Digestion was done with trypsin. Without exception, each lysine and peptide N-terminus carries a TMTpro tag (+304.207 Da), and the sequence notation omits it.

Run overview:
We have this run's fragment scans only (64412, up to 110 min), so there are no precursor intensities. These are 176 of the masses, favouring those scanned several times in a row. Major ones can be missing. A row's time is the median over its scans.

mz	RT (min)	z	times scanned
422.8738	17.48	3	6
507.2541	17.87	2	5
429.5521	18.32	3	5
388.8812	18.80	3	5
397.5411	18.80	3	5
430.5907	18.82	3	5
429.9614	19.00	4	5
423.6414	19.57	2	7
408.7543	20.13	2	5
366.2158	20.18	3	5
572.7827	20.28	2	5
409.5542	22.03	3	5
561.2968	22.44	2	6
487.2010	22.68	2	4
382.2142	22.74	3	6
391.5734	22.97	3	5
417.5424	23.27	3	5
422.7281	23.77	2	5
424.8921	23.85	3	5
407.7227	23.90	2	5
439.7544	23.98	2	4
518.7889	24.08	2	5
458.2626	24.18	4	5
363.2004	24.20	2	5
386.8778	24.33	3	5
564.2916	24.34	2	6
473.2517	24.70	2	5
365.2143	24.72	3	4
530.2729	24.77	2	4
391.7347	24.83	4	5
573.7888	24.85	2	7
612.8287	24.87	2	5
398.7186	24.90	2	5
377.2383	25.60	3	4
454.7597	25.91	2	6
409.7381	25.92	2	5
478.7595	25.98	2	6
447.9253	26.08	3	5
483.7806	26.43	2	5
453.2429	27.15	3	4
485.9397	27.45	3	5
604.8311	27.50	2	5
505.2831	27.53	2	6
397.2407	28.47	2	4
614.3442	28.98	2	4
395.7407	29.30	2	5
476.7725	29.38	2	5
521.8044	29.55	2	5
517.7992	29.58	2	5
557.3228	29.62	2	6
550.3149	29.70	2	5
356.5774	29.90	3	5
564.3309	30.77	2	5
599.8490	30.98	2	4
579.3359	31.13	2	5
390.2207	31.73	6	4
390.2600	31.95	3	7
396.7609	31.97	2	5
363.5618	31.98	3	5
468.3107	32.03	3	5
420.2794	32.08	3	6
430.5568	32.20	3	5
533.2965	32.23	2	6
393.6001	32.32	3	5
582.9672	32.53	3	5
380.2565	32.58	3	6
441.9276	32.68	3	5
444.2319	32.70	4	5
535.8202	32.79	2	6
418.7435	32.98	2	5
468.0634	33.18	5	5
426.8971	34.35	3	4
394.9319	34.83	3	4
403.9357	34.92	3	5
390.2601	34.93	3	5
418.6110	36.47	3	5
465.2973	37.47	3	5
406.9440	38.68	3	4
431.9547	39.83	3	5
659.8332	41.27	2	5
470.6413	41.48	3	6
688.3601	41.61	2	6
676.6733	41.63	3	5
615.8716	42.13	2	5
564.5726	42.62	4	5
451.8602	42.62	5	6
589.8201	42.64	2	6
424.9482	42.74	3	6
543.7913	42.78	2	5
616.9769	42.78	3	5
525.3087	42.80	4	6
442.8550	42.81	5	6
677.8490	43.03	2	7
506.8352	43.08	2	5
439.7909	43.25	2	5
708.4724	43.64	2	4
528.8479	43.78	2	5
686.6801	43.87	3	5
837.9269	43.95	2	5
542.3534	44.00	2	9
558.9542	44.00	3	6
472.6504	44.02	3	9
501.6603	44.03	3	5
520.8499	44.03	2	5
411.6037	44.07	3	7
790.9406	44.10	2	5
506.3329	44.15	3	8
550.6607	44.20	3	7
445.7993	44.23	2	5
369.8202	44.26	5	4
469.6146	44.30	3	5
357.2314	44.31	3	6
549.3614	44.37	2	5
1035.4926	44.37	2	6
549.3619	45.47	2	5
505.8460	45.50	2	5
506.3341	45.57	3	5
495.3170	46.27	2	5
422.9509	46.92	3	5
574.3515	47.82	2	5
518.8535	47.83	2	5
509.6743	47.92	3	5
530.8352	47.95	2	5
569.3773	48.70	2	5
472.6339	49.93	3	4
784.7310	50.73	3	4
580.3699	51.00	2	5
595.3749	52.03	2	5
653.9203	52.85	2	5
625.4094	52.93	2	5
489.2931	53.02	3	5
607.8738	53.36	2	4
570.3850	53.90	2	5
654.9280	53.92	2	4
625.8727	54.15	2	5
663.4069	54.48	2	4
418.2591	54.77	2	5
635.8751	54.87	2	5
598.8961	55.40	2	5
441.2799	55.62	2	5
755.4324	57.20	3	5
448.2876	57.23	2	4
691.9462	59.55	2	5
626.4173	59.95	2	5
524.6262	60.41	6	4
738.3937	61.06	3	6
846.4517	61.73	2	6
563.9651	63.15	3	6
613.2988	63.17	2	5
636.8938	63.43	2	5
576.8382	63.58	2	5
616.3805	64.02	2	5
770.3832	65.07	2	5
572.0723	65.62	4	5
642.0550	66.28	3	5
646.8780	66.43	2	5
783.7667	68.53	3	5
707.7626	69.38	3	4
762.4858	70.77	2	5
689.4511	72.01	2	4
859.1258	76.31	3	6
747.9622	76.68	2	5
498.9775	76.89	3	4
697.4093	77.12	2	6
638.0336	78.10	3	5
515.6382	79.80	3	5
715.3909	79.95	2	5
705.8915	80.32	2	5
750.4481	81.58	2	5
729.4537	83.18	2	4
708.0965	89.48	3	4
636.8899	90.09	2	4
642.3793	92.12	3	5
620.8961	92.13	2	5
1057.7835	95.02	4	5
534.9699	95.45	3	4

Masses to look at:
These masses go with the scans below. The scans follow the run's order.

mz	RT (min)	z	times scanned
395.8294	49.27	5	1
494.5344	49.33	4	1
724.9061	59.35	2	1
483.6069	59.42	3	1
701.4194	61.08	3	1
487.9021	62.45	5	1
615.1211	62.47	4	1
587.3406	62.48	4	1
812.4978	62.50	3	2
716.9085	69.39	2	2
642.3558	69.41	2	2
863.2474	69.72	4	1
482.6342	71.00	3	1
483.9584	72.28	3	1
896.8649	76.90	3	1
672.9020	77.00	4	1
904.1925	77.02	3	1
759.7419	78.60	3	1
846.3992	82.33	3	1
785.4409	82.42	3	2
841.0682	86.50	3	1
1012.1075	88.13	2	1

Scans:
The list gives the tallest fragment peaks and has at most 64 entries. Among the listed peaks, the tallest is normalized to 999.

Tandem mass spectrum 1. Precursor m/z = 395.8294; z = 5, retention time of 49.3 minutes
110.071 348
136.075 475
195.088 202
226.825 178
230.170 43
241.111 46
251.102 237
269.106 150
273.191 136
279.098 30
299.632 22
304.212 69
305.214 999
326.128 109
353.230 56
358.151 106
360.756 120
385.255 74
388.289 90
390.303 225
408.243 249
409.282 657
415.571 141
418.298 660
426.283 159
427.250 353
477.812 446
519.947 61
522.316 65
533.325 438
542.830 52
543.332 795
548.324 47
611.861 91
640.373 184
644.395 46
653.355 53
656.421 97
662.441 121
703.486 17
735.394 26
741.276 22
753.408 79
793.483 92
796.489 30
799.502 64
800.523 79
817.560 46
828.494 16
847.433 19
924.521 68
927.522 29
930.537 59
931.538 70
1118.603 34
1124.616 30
Explained peaks:
m/z 304.212: y2 2+
m/z 360.756: y3 2+
m/z 817.560: y4
m/z 409.282: y4 2+
m/z 273.191: y4 3+
m/z 477.812: y5 2+
m/z 543.332: y6 2+
m/z 611.861: y7 2+
m/z 408.243: y7 3+
m/z 640.373: y8 2+
m/z 427.250: y8 3+
m/z 519.947: y10 3+
m/z 418.298: b1
m/z 533.325: b2
m/z 753.408: b4
m/z 735.394: b4-H2O
m/z 390.303: a1
m/z 195.088: int GH
m/z 241.111: int HM-CO
m/z 251.102: int DY-CO
m/z 269.106: int HM
m/z 279.098: int DY
m/z 326.128: int GHM
m/z 358.151: int YGH
m/z 110.071: immonium H
m/z 136.075: immonium Y
m/z 305.214: intact tag
Matches:
* LDYGHMHPIRK (99%)

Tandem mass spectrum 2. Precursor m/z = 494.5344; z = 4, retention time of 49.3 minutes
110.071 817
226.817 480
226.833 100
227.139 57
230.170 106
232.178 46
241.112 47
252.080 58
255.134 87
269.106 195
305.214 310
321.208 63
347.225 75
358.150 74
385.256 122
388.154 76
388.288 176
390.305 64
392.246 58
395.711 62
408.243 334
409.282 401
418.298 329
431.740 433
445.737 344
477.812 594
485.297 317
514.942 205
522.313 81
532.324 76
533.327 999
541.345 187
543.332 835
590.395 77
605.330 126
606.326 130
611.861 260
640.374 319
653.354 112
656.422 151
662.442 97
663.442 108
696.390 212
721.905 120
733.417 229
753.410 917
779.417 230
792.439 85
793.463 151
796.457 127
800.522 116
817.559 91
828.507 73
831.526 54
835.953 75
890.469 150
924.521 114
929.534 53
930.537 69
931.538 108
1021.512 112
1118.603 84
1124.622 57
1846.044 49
Same neutral mass as scan 1, at another charge and at about the same time. Shared peaks include scan 1's b4, y4, y4 2+, y5 2+, y6 2+, y7 2+, y7 3+ and y8 2+.
Explained peaks:
m/z 817.559: y4
m/z 409.282: y4 2+
m/z 477.812: y5 2+
m/z 543.332: y6 2+
m/z 611.861: y7 2+
m/z 408.243: y7 3+
m/z 640.374: y8 2+
m/z 721.905: y9 2+
m/z 779.417: y10 2+
m/z 418.298: b1
m/z 533.327: b2
m/z 696.390: b3
m/z 753.410: b4
m/z 890.469: b5
m/z 445.737: b5 2+
m/z 1021.512: b6
m/z 590.395: y2-NH3
m/z 390.305: a1
m/z 241.112: int HM-CO
m/z 269.106: int HM
m/z 358.150: int YGH
m/z 110.071: immonium H
m/z 305.214: intact tag
Matches:
* LDYGHMHPIRK (99%)

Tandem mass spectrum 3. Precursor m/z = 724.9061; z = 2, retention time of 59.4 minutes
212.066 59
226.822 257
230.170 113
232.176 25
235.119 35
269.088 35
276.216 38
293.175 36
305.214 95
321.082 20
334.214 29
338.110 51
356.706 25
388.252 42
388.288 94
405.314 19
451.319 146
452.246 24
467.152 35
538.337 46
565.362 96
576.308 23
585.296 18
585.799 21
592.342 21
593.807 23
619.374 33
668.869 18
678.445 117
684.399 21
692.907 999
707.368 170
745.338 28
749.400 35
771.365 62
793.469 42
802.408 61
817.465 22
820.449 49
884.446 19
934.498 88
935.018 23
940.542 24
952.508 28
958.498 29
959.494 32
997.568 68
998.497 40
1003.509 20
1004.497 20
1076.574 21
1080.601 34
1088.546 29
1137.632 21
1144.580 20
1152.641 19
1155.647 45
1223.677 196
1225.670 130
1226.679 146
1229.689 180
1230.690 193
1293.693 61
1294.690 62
Explained peaks:
m/z 451.319: y1
m/z 565.362: y2
m/z 678.445: y3
m/z 793.469: y4
m/z 940.542: y5
m/z 997.568: y6
m/z 452.246: b1
m/z 771.365: b4
m/z 884.446: b5
m/z 998.497: b6
m/z 592.342: b3-CH4SO
m/z 707.368: b4-CH4SO
m/z 820.449: b5-CH4SO
m/z 934.498: b6-CH4SO
m/z 692.907: prec-CH4SO 2+
m/z 305.214: intact tag
Matches:
* M[Oxidation]GFDLNK (90%)

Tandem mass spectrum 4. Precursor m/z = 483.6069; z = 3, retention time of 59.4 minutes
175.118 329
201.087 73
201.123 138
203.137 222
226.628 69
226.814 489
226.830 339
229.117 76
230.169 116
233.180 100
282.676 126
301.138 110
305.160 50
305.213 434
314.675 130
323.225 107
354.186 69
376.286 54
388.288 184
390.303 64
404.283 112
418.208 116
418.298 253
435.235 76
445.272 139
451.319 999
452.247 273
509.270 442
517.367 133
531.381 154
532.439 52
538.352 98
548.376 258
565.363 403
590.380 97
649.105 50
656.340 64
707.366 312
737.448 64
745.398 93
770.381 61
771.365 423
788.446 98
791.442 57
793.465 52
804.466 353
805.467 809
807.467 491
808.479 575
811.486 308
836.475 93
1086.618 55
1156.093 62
The same neutral mass as scan 3, at another charge and at about the same time. Shared peaks include scan 3's b1, b4, y1, y2 and y4.
Explained peaks:
m/z 451.319: y1
m/z 565.363: y2
m/z 793.465: y4
m/z 452.247: b1
m/z 509.270: b2
m/z 656.340: b3
m/z 771.365: b4
m/z 445.272: b2-CH4SO
m/z 707.366: b4-CH4SO
m/z 305.213: intact tag
Matches:
* M[Oxidation]GFDLNK (99%)

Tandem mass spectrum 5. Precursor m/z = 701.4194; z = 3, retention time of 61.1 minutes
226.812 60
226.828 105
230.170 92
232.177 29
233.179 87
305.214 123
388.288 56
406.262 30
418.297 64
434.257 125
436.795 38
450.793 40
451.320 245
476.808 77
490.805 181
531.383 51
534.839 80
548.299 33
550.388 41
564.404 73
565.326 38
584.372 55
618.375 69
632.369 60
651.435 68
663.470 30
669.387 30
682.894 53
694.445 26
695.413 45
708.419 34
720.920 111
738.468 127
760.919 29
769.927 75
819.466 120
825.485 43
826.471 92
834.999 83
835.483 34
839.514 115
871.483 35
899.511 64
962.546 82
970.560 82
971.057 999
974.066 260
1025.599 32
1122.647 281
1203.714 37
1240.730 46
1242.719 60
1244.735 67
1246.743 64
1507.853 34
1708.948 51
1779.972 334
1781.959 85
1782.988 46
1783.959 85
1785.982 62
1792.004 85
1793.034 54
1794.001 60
Explained peaks:
m/z 451.320: y1
m/z 564.404: y2
m/z 651.435: y3
m/z 738.468: y4
m/z 839.514: y5
m/z 1025.599: y6
m/z 1122.647: y7
m/z 834.999: y10 2+
m/z 434.257: b1
m/z 548.299: b3
m/z 490.805: b4 2+
m/z 632.369: b6 2+
m/z 682.894: b7 2+
m/z 769.927: b9 2+
m/z 826.471: b10 2+
m/z 760.919: b9-H2O 2+
m/z 406.262: a1
m/z 695.413: prec-H2O 3+
m/z 305.214: intact tag
Matches:
* EGGKPWTSSLK (99%)

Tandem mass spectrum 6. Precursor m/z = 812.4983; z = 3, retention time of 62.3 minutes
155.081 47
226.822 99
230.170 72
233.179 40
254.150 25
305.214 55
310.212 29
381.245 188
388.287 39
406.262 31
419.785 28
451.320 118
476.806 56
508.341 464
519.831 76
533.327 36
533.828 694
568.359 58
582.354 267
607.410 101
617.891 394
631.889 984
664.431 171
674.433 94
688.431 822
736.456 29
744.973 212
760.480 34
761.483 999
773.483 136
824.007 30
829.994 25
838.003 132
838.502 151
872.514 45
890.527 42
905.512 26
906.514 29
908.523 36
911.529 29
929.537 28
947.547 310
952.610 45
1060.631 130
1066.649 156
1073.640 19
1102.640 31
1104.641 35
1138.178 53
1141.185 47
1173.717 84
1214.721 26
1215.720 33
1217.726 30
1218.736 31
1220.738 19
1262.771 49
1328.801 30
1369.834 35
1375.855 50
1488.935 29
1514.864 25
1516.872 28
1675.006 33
Explained peaks:
m/z 451.320: y1
m/z 508.341: y2
m/z 607.410: y3
m/z 664.431: y4
m/z 761.483: y5
m/z 381.245: y5 2+
m/z 890.527: y6
m/z 947.547: y7
m/z 1060.631: y8
m/z 1173.717: y9
m/z 1369.834: y11
m/z 406.262: b1
m/z 419.785: b2 2+
m/z 952.610: b3
m/z 476.806: b3 2+
m/z 1066.649: b4
m/z 533.828: b4 2+
m/z 582.354: b5 2+
m/z 1262.771: b6
m/z 631.889: b6 2+
m/z 1375.855: b7
m/z 688.431: b7 2+
m/z 1488.935: b8
m/z 744.973: b8 2+
m/z 773.483: b9 2+
m/z 1675.006: b10
m/z 838.003: b10 2+
m/z 872.514: y6-H2O
m/z 929.537: y7-H2O
m/z 736.456: b8-NH3 2+
m/z 155.081: int PG
m/z 254.150: int PGV
m/z 310.212: int PVL
m/z 305.214: intact tag
m/z 838.502: b10 2+ isotope
Matches:
* TKNNPVLIGEPGVGK (99%)

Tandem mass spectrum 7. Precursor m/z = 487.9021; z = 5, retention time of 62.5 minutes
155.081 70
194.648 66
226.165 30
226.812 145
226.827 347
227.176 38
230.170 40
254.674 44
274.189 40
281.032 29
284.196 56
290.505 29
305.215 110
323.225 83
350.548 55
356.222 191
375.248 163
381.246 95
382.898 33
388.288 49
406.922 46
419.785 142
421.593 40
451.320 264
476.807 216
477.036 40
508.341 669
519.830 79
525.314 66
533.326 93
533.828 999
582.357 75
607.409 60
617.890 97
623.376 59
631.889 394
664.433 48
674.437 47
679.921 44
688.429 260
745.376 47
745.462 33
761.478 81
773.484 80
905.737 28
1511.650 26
The same neutral mass as scan 6, in a different charge state and at about the same time. Recurring here: scan 6's b7 2+, b9 2+, y1, y2, y3, y4, y5 and y5 2+.
Explained peaks:
m/z 451.320: y1
m/z 226.165: y1 2+
m/z 508.341: y2
m/z 254.674: y2 2+
m/z 607.409: y3
m/z 664.433: y4
m/z 761.478: y5
m/z 381.246: y5 2+
m/z 419.785: b2 2+
m/z 476.807: b3 2+
m/z 533.828: b4 2+
m/z 582.357: b5 2+
m/z 631.889: b6 2+
m/z 688.429: b7 2+
m/z 773.484: b9 2+
m/z 525.314: b4-NH3 2+
m/z 623.376: b6-NH3 2+
m/z 679.921: b7-NH3 2+
m/z 155.081: int PG
m/z 227.176: int LI
m/z 284.196: int LIG
m/z 305.215: intact tag
Matches:
* TKNNPVLIGEPGVGK (99%)

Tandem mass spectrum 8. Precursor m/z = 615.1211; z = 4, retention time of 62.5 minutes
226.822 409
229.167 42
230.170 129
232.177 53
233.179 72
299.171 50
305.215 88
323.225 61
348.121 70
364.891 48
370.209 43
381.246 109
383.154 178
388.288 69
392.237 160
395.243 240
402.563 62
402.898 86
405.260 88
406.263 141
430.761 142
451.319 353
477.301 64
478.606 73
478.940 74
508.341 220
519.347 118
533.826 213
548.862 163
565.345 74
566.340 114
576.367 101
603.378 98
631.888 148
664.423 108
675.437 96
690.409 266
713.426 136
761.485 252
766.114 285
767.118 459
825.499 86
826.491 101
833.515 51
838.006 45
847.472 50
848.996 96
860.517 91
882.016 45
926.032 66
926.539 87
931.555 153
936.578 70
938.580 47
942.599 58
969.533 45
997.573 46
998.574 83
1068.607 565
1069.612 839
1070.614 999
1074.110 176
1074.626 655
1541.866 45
Against scan 7, the neutral mass is about 21.98 Da heavier. The peaks in common include scan 7's b4 2+, b6 2+, y1, y2, y4, y5 and y5 2+.
Explained peaks:
m/z 451.319: y1
m/z 508.341: y2
m/z 664.423: y4
m/z 761.485: y5
m/z 381.246: y5 2+
m/z 969.533: y7
m/z 406.263: b1
m/z 533.826: b4 2+
m/z 631.888: b6 2+
m/z 848.996: b10 2+
m/z 926.032: b12 2+
m/z 305.215: intact tag
m/z 926.539: b12 2+ isotope
Matches:
* TKNNPVLIGEPGVGK with a sodium ion in place of a proton (+21.982 Da); the site is not settled (90%)

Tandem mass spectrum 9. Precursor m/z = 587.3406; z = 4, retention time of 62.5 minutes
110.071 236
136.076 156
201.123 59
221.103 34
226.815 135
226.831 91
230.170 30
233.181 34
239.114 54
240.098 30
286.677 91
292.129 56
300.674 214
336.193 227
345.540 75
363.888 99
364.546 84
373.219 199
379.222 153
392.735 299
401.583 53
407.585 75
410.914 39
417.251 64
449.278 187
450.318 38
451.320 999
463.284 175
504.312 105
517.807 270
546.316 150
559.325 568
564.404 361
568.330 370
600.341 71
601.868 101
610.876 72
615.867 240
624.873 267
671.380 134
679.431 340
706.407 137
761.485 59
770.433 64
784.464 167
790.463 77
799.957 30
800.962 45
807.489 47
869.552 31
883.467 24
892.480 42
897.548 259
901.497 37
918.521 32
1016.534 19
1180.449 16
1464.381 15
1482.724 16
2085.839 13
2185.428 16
Explained peaks:
m/z 451.320: y1
m/z 564.404: y2
m/z 679.431: y3
m/z 807.489: y4
m/z 559.325: y11 3+
m/z 463.284: b2
m/z 600.341: b3
m/z 300.674: b3 2+
m/z 671.380: b4
m/z 336.193: b4 2+
m/z 784.464: b5
m/z 392.735: b5 2+
m/z 897.548: b6
m/z 449.278: b6 2+
m/z 517.807: b7 2+
m/z 345.540: b7 3+
m/z 568.330: b8 2+
m/z 379.222: b8 3+
m/z 624.873: b9 2+
m/z 706.407: b10 2+
m/z 770.433: b11 2+
m/z 790.463: y4-NH3
m/z 918.521: y5-NH3
m/z 615.867: b9-H2O 2+
m/z 883.467: b13-NH3 2+
m/z 869.552: a6
m/z 221.103: int HT-H2O
m/z 239.114: int HT
m/z 292.129: int YQ
m/z 110.071: immonium H
m/z 136.076: immonium Y
Matches:
* TGHALLHTLYQQN[Deamidated]LK (99%)

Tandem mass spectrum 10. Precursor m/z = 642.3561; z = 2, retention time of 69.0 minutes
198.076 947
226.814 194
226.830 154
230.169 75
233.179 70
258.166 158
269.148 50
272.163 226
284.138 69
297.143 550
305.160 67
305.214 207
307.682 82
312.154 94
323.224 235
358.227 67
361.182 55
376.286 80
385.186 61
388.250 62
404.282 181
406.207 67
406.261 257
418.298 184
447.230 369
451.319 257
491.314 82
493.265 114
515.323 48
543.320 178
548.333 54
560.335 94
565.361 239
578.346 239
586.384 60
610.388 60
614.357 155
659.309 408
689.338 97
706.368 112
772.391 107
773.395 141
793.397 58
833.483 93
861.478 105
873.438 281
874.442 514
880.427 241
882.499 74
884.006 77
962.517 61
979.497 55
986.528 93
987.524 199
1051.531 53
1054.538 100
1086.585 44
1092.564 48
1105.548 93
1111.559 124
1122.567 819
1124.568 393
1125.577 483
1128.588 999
Explained peaks:
m/z 305.160: y4 2+
m/z 706.368: y5
m/z 793.397: y6
m/z 880.427: y7
m/z 404.282: b1
m/z 491.314: b2
m/z 578.346: b3
m/z 861.478: b5
m/z 962.517: b6
m/z 406.207: y3-NH3
m/z 689.338: y5-NH3
m/z 560.335: b3-H2O
m/z 376.286: a1
m/z 833.483: a5
m/z 305.214: intact tag
Matches:
* VSSPWTFR (90%)

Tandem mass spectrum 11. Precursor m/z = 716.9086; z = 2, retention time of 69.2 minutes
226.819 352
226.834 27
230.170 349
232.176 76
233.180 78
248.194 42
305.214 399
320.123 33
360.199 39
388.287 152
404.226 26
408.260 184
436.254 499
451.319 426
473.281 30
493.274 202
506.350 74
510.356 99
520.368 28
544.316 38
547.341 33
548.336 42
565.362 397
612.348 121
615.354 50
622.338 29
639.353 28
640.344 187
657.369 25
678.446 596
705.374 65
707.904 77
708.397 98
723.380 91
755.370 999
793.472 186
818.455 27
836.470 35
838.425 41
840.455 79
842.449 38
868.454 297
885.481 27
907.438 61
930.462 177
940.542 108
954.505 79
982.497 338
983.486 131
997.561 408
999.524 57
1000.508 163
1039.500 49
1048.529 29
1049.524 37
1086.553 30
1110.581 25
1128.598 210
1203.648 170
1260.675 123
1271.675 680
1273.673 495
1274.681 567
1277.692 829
Relative to scan 3, the neutral mass is about 16.00 Da lighter. Shared peaks include that scan's y1, y2, y3, y4, y5 and y6. Moved by the same mass: that scan's b1 to 436.254, b4 to 755.370, b5 to 868.454, b6 to 982.497.
Explained peaks:
m/z 451.319: y1
m/z 565.362: y2
m/z 678.446: y3
m/z 793.472: y4
m/z 940.542: y5
m/z 997.561: y6
m/z 436.254: b1
m/z 493.274: b2
m/z 640.344: b3
m/z 755.370: b4
m/z 868.454: b5
m/z 982.497: b6
m/z 548.336: y2-NH3
m/z 622.338: b3-H2O
m/z 408.260: a1
m/z 612.348: a3
m/z 840.455: a5
m/z 954.505: a6
m/z 707.904: prec-H2O 2+
m/z 708.397: prec-NH3 2+
m/z 320.123: int GFD
m/z 305.214: intact tag
Matches:
* MGFDLNK (99%)
Likely interfering peptide: DTTTIIDGVGEEAAIQGR, 3+, precursor 717.38. Ions: y3 360.199, y4 473.281, y5 544.316, y6 615.354, b4 723.380, b5 836.470, y9 930.462, y11 1086.553, b10 1277.692

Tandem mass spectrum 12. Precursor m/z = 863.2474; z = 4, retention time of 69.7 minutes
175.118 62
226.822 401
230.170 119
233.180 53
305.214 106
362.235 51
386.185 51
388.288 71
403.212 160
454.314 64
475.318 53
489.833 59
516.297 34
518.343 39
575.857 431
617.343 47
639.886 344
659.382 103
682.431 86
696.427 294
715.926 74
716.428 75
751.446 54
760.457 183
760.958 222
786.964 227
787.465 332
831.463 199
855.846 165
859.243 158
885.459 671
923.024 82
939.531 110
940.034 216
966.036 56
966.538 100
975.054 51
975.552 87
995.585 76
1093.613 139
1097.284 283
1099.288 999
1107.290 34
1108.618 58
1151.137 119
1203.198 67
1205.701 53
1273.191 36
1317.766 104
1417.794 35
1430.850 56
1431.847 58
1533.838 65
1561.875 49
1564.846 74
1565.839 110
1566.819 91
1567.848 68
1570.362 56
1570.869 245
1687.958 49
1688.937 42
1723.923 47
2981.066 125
Explained peaks:
m/z 175.118: y1
m/z 403.212: y3
m/z 516.297: y4
m/z 617.343: y5
m/z 885.459: y8
m/z 1317.766: y9
m/z 659.382: y9 2+
m/z 1430.850: y10
m/z 715.926: y10 2+
m/z 751.446: y11 2+
m/z 786.964: y12 2+
m/z 1687.958: y13
m/z 966.036: y16 2+
m/z 362.235: b1
m/z 475.318: b2
m/z 454.314: b3 2+
m/z 489.833: b4 2+
m/z 518.343: b5 2+
m/z 575.857: b6 2+
m/z 639.886: b7 2+
m/z 696.427: b8 2+
m/z 760.457: b9 2+
m/z 939.531: b13 2+
m/z 975.054: b14 2+
m/z 855.846: b17 3+
m/z 386.185: y3-NH3
m/z 966.538: b14-NH3 2+
m/z 305.214: intact tag
m/z 716.428: y10 2+ isotope
m/z 760.958: b9 2+ isotope
m/z 787.465: y12 2+ isotope
m/z 940.034: b13 2+ isotope
m/z 975.552: b14 2+ isotope
m/z 1431.847: y10 isotope
Matches:
* GLKAGDQIQSGVDAAIKPGNTLPMR (99%)

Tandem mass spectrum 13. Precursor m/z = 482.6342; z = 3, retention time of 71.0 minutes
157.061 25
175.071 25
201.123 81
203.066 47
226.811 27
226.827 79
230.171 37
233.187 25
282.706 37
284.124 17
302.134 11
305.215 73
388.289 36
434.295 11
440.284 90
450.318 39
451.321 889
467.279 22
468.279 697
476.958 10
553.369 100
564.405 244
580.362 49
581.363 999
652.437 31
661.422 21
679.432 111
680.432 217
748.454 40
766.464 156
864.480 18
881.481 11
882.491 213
Explained peaks:
m/z 451.321: y1
m/z 564.405: y2
m/z 282.706: y2 2+
m/z 679.432: y3
m/z 766.464: y4
m/z 468.279: b1
m/z 581.363: b2
m/z 680.432: b3
m/z 882.491: b5
m/z 434.295: y1-NH3
m/z 661.422: y3-H2O
m/z 748.454: y4-H2O
m/z 864.480: b5-H2O
m/z 440.284: a1
m/z 553.369: a2
m/z 652.437: a3
m/z 476.958: prec-NH3 3+
m/z 175.071: int SD-CO
m/z 203.066: int SD
m/z 284.124: int VSD-H2O
m/z 302.134: int VSD
m/z 305.215: intact tag
Matches:
* YLVSDLK (95%)

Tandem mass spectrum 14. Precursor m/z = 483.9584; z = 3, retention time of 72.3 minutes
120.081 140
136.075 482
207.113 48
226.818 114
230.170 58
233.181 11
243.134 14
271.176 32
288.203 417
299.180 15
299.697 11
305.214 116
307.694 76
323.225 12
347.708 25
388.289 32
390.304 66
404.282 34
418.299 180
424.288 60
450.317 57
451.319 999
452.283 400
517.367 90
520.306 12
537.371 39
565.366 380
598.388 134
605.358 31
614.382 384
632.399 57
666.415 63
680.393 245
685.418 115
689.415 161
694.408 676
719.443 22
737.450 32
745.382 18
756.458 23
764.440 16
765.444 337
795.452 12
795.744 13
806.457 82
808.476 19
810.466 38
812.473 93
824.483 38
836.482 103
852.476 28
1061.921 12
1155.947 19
Explained peaks:
m/z 451.319: y1
m/z 614.382: y2
m/z 307.694: y2 2+
m/z 685.418: y3
m/z 756.458: y4
m/z 452.283: b1
m/z 565.366: b2
m/z 694.408: b3
m/z 765.444: b4
m/z 836.482: b5
m/z 299.180: y2-NH3 2+
m/z 424.288: a1
m/z 537.371: a2
m/z 666.415: a3
m/z 737.450: a4
m/z 243.134: int LE
m/z 120.081: immonium F
m/z 136.075: immonium Y
m/z 305.214: intact tag
Matches:
* FLEAAYK (99%)

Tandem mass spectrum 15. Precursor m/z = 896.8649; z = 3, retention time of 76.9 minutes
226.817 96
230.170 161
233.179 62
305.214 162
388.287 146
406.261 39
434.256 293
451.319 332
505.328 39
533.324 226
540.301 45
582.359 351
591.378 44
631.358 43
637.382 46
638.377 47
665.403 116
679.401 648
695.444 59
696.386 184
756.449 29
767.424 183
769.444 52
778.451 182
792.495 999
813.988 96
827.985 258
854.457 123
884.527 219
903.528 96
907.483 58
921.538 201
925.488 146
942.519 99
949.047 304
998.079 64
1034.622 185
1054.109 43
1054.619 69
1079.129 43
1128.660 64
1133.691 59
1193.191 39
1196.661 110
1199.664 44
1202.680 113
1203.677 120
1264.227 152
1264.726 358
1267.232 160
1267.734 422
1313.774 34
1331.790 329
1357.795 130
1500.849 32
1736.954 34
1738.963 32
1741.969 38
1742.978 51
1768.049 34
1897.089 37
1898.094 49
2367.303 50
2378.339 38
Explained peaks:
m/z 451.319: y1
m/z 582.359: y2
m/z 695.444: y3
m/z 792.495: y4
m/z 921.538: y5
m/z 1034.622: y6
m/z 1133.691: y7
m/z 1331.790: y9
m/z 434.256: b1
m/z 533.324: b2
m/z 696.386: b3
m/z 767.424: b4
m/z 854.457: b5
m/z 925.488: b6
m/z 1357.795: b7
m/z 679.401: b7 2+
m/z 778.451: b9 2+
m/z 827.985: b10 2+
m/z 1768.049: b11
m/z 884.527: b11 2+
m/z 1897.089: b12
m/z 949.047: b12 2+
m/z 1054.109: b14 2+
m/z 903.528: y5-H2O
m/z 1313.774: y9-H2O
m/z 907.483: b6-H2O
m/z 769.444: b9-H2O 2+
m/z 406.261: a1
m/z 505.328: a2
m/z 540.301: int PTVLE
m/z 591.378: int SAK
m/z 305.214: intact tag
m/z 1054.619: b14 2+ isotope
m/z 1898.094: b12 isotope
Matches:
* EVYASAKPTVLEPIMK (99%)

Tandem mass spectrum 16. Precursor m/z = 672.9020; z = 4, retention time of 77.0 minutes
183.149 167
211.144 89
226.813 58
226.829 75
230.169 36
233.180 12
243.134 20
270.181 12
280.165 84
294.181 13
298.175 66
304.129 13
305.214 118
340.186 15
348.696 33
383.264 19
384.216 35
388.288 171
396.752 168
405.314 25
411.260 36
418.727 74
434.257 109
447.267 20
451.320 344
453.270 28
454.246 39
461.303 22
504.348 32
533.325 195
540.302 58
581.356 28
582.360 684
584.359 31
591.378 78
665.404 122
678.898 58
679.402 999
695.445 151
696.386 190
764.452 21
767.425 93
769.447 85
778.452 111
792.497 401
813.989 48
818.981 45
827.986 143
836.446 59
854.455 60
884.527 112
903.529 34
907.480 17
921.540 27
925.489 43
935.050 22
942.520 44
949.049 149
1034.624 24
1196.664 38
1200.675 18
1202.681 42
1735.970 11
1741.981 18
Same neutral mass as scan 15, at another charge and at about the same time. Shared peaks include that scan's b11 2+, b12 2+, y1, y2, y3, y4, y5 and y6.
Explained peaks:
m/z 451.320: y1
m/z 582.360: y2
m/z 695.445: y3
m/z 792.497: y4
m/z 396.752: y4 2+
m/z 921.540: y5
m/z 1034.624: y6
m/z 434.257: b1
m/z 533.325: b2
m/z 696.386: b3
m/z 767.425: b4
m/z 854.455: b5
m/z 925.489: b6
m/z 679.402: b7 2+
m/z 778.452: b9 2+
m/z 827.986: b10 2+
m/z 884.527: b11 2+
m/z 949.049: b12 2+
m/z 903.529: y5-H2O
m/z 836.446: b5-H2O
m/z 907.480: b6-H2O
m/z 769.447: b9-H2O 2+
m/z 818.981: b10-H2O 2+
m/z 183.149: int PI-CO
m/z 211.144: int PI
m/z 243.134: int LE
m/z 280.165: int PTV-H2O
m/z 298.175: int PTV
m/z 340.186: int LEP
m/z 411.260: int PTVL
m/z 453.270: int LEPI
m/z 504.348: int AK
m/z 540.302: int PTVLE
m/z 591.378: int SAK
m/z 305.214: intact tag
Matches:
* EVYASAKPTVLEPIMK (99%)

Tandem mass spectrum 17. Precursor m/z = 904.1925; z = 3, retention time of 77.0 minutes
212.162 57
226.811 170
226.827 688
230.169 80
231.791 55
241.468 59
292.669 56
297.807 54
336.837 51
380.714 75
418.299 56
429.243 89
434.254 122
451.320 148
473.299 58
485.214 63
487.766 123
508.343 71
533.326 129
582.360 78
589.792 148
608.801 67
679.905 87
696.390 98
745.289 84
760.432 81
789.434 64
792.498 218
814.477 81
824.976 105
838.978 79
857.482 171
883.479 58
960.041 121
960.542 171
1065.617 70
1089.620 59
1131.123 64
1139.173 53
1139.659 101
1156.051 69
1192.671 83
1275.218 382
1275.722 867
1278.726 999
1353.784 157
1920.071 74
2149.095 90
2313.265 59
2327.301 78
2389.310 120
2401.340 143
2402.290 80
Explained peaks: no ion series assigned
Matches: unassigned

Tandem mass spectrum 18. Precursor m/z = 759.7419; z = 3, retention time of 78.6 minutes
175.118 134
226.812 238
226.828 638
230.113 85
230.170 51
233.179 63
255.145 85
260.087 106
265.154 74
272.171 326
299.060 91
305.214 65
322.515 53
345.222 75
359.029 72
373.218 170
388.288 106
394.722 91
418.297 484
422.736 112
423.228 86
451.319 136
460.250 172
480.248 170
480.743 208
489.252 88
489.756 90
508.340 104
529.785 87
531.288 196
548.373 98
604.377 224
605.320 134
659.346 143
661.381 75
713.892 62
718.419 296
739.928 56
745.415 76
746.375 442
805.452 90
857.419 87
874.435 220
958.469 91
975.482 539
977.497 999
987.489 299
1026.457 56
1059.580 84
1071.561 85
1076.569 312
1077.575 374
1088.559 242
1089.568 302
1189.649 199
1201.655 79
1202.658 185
Explained peaks:
m/z 175.118: y1
m/z 272.171: y2
m/z 373.218: y3
m/z 460.250: y4
m/z 531.288: y5
m/z 659.346: y6
m/z 746.375: y7
m/z 874.435: y8
m/z 975.482: y9
m/z 1088.559: y10
m/z 1201.655: y11
m/z 418.297: b1
m/z 604.377: b2
m/z 718.419: b3
m/z 805.452: b4
m/z 977.497: b6
m/z 1076.569: b7
m/z 1189.649: b8
m/z 255.145: y2-NH3
m/z 230.113: int TQ
m/z 260.087: int SGD
m/z 305.214: intact tag
m/z 1077.575: b7 isotope
m/z 1089.568: y10 isotope
Matches:
* LWNSGDVLLTQSQASTPR (99%)

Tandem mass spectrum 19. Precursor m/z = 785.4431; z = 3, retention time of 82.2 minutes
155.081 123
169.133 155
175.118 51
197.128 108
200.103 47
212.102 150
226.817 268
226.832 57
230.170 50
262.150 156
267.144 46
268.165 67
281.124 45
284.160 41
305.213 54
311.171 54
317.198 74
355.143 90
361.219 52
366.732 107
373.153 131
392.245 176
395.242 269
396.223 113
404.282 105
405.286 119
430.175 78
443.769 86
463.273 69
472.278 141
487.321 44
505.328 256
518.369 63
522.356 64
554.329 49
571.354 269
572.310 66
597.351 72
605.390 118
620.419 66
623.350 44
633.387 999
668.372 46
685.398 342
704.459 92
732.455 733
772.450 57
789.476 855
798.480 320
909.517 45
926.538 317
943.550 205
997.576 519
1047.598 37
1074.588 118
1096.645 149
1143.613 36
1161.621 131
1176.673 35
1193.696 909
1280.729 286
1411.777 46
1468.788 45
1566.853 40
Explained peaks:
m/z 175.118: y1
m/z 262.150: y2
m/z 361.219: y3
m/z 571.354: y5
m/z 685.398: y6
m/z 798.480: y7
m/z 926.538: y8
m/z 997.576: y9
m/z 1096.645: y10
m/z 1193.696: y11
m/z 597.351: y11 2+
m/z 1280.729: y12
m/z 1411.777: y13
m/z 1468.788: y14
m/z 392.245: b1
m/z 505.328: b2
m/z 633.387: b3
m/z 732.455: b4
m/z 789.476: b5
m/z 943.550: b7
m/z 1074.588: b8
m/z 1161.621: b9
m/z 554.329: y5-NH3
m/z 668.372: y6-NH3
m/z 909.517: y8-NH3
m/z 1176.673: y11-NH3
m/z 487.321: b2-H2O
m/z 772.450: b5-NH3
m/z 1143.613: b9-H2O
m/z 605.390: a3
m/z 704.459: a4
m/z 155.081: int GP
m/z 169.133: int PV-CO
m/z 197.128: int PV
m/z 200.103: int AQ
m/z 212.102: int NP
m/z 268.165: int PVA
m/z 284.160: int SPV
m/z 311.171: int VGPG
m/z 373.153: int PGMS
m/z 396.223: int PVAQ
m/z 623.350: int PVAQIN
m/z 305.213: intact tag
Matches:
* SLQVGPGMSPVAQINPLVSR (99%)

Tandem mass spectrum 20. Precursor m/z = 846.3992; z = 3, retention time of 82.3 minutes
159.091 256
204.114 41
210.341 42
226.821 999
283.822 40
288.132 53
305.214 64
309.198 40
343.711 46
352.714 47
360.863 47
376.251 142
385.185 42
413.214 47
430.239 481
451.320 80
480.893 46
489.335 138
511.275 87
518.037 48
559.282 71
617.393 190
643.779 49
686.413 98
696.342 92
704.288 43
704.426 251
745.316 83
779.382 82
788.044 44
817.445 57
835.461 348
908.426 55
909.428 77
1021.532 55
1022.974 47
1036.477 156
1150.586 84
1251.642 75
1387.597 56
Explained peaks:
m/z 430.239: y4
m/z 559.282: y5
m/z 696.342: y6
m/z 643.779: y10 2+
m/z 1387.597: y11
m/z 376.251: b1
m/z 489.335: b2
m/z 617.393: b3
m/z 704.426: b4
m/z 835.461: b5
m/z 1021.532: b6
m/z 1150.586: b7
m/z 1251.642: b8
m/z 413.214: y4-NH3
m/z 779.382: y7-CH4SO
m/z 1036.477: y9-CH4SO
m/z 686.413: b4-H2O
m/z 817.445: b5-H2O
m/z 288.132: int TW
m/z 159.091: immonium W
m/z 305.214: intact tag
Matches:
* ALQSMWETWQEM[Oxidation]HEPGTR (99%)

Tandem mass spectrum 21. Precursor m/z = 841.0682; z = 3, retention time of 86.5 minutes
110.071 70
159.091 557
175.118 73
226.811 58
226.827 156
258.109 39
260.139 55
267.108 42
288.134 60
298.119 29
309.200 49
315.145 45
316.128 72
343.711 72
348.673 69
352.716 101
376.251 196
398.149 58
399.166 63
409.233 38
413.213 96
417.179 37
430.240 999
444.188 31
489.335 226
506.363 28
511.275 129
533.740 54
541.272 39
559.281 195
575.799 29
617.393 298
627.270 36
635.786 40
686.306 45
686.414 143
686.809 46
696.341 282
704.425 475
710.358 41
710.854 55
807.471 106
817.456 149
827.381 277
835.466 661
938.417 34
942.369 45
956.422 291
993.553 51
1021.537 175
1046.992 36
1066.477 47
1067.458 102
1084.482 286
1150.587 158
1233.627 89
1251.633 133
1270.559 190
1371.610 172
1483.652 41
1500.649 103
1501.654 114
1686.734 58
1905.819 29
Relative to scan 20, the neutral mass is about 15.99 Da lighter. The peaks in common include scan 20's b4, b5, b6, b7, b8, y4, y5 and y6. Moved by the same mass, divided by the ion's charge: scan 20's y10 2+ to 635.786, y11 to 1371.610.
Explained peaks:
m/z 175.118: y1
m/z 430.240: y4
m/z 559.281: y5
m/z 696.341: y6
m/z 348.673: y6 2+
m/z 827.381: y7
m/z 956.422: y8
m/z 1084.482: y9
m/z 1270.559: y10
m/z 635.786: y10 2+
m/z 1371.610: y11
m/z 686.306: y11 2+
m/z 1500.649: y12
m/z 1686.734: y13
m/z 376.251: b1
m/z 489.335: b2
m/z 617.393: b3
m/z 704.425: b4
m/z 835.466: b5
m/z 1021.537: b6
m/z 1150.587: b7
m/z 1251.633: b8
m/z 413.213: y4-NH3
m/z 541.272: y5-H2O
m/z 938.417: y8-H2O
m/z 1066.477: y9-H2O
m/z 1067.458: y9-NH3
m/z 533.740: y9-H2O 2+
m/z 627.270: y10-NH3 2+
m/z 686.414: b4-H2O
m/z 817.456: b5-H2O
m/z 1233.627: b8-H2O
m/z 807.471: a5
m/z 993.553: a6
m/z 258.109: int QE
m/z 260.139: int TW-CO
m/z 267.108: int HE
m/z 288.134: int TW
m/z 298.119: int WE-H2O
m/z 315.145: int WQ
m/z 316.128: int WE
m/z 398.149: int EMH
m/z 399.166: int WET-H2O
m/z 417.179: int WET
m/z 444.188: int WQE
m/z 110.071: immonium H
m/z 159.091: immonium W
m/z 686.809: y11 2+ isotope
m/z 1501.654: y12 isotope
Matches:
* ALQSMWETWQEMHEPGTR (99%)

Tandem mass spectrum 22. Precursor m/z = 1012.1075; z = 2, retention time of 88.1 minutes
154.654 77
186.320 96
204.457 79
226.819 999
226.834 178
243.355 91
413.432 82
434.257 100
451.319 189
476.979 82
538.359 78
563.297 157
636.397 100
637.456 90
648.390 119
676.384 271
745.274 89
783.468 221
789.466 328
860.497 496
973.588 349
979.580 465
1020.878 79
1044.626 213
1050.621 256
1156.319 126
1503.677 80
Explained peaks:
m/z 451.319: y1
m/z 636.397: y3
m/z 783.468: y4
m/z 979.580: y6
m/z 1050.621: y7
m/z 434.257: b1
m/z 563.297: b2
m/z 676.384: b3
m/z 789.466: b4
m/z 860.497: b5
m/z 973.588: b6
m/z 1044.626: b7
m/z 648.390: a3
Matches:
* EELLAIAPVFGQK (99%)

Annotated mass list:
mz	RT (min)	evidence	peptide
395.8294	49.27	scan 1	LDYGHMHPIRK
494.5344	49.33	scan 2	LDYGHMHPIRK
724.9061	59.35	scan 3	M[Oxidation]GFDLNK
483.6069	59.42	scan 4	M[Oxidation]GFDLNK
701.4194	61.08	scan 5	EGGKPWTSSLK
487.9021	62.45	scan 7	TKNNPVLIGEPGVGK
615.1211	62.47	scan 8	TKNNPVLIGEPGVGK, carrying a sodium ion in place of a proton (+21.982 Da) at an undetermined site
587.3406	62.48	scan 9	TGHALLHTLYQQN[Deamidated]LK
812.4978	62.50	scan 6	TKNNPVLIGEPGVGK
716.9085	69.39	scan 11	MGFDLNK
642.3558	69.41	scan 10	VSSPWTFR
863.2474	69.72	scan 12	GLKAGDQIQSGVDAAIKPGNTLPMR
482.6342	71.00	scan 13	YLVSDLK
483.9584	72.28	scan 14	FLEAAYK
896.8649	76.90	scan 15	EVYASAKPTVLEPIMK
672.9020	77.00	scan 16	EVYASAKPTVLEPIMK
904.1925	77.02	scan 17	unlabelled
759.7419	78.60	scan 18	LWNSGDVLLTQSQASTPR
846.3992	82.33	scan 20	ALQSMWETWQEM[Oxidation]HEPGTR
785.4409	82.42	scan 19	SLQVGPGMSPVAQINPLVSR
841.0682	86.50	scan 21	ALQSMWETWQEMHEPGTR
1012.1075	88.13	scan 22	EELLAIAPVFGQK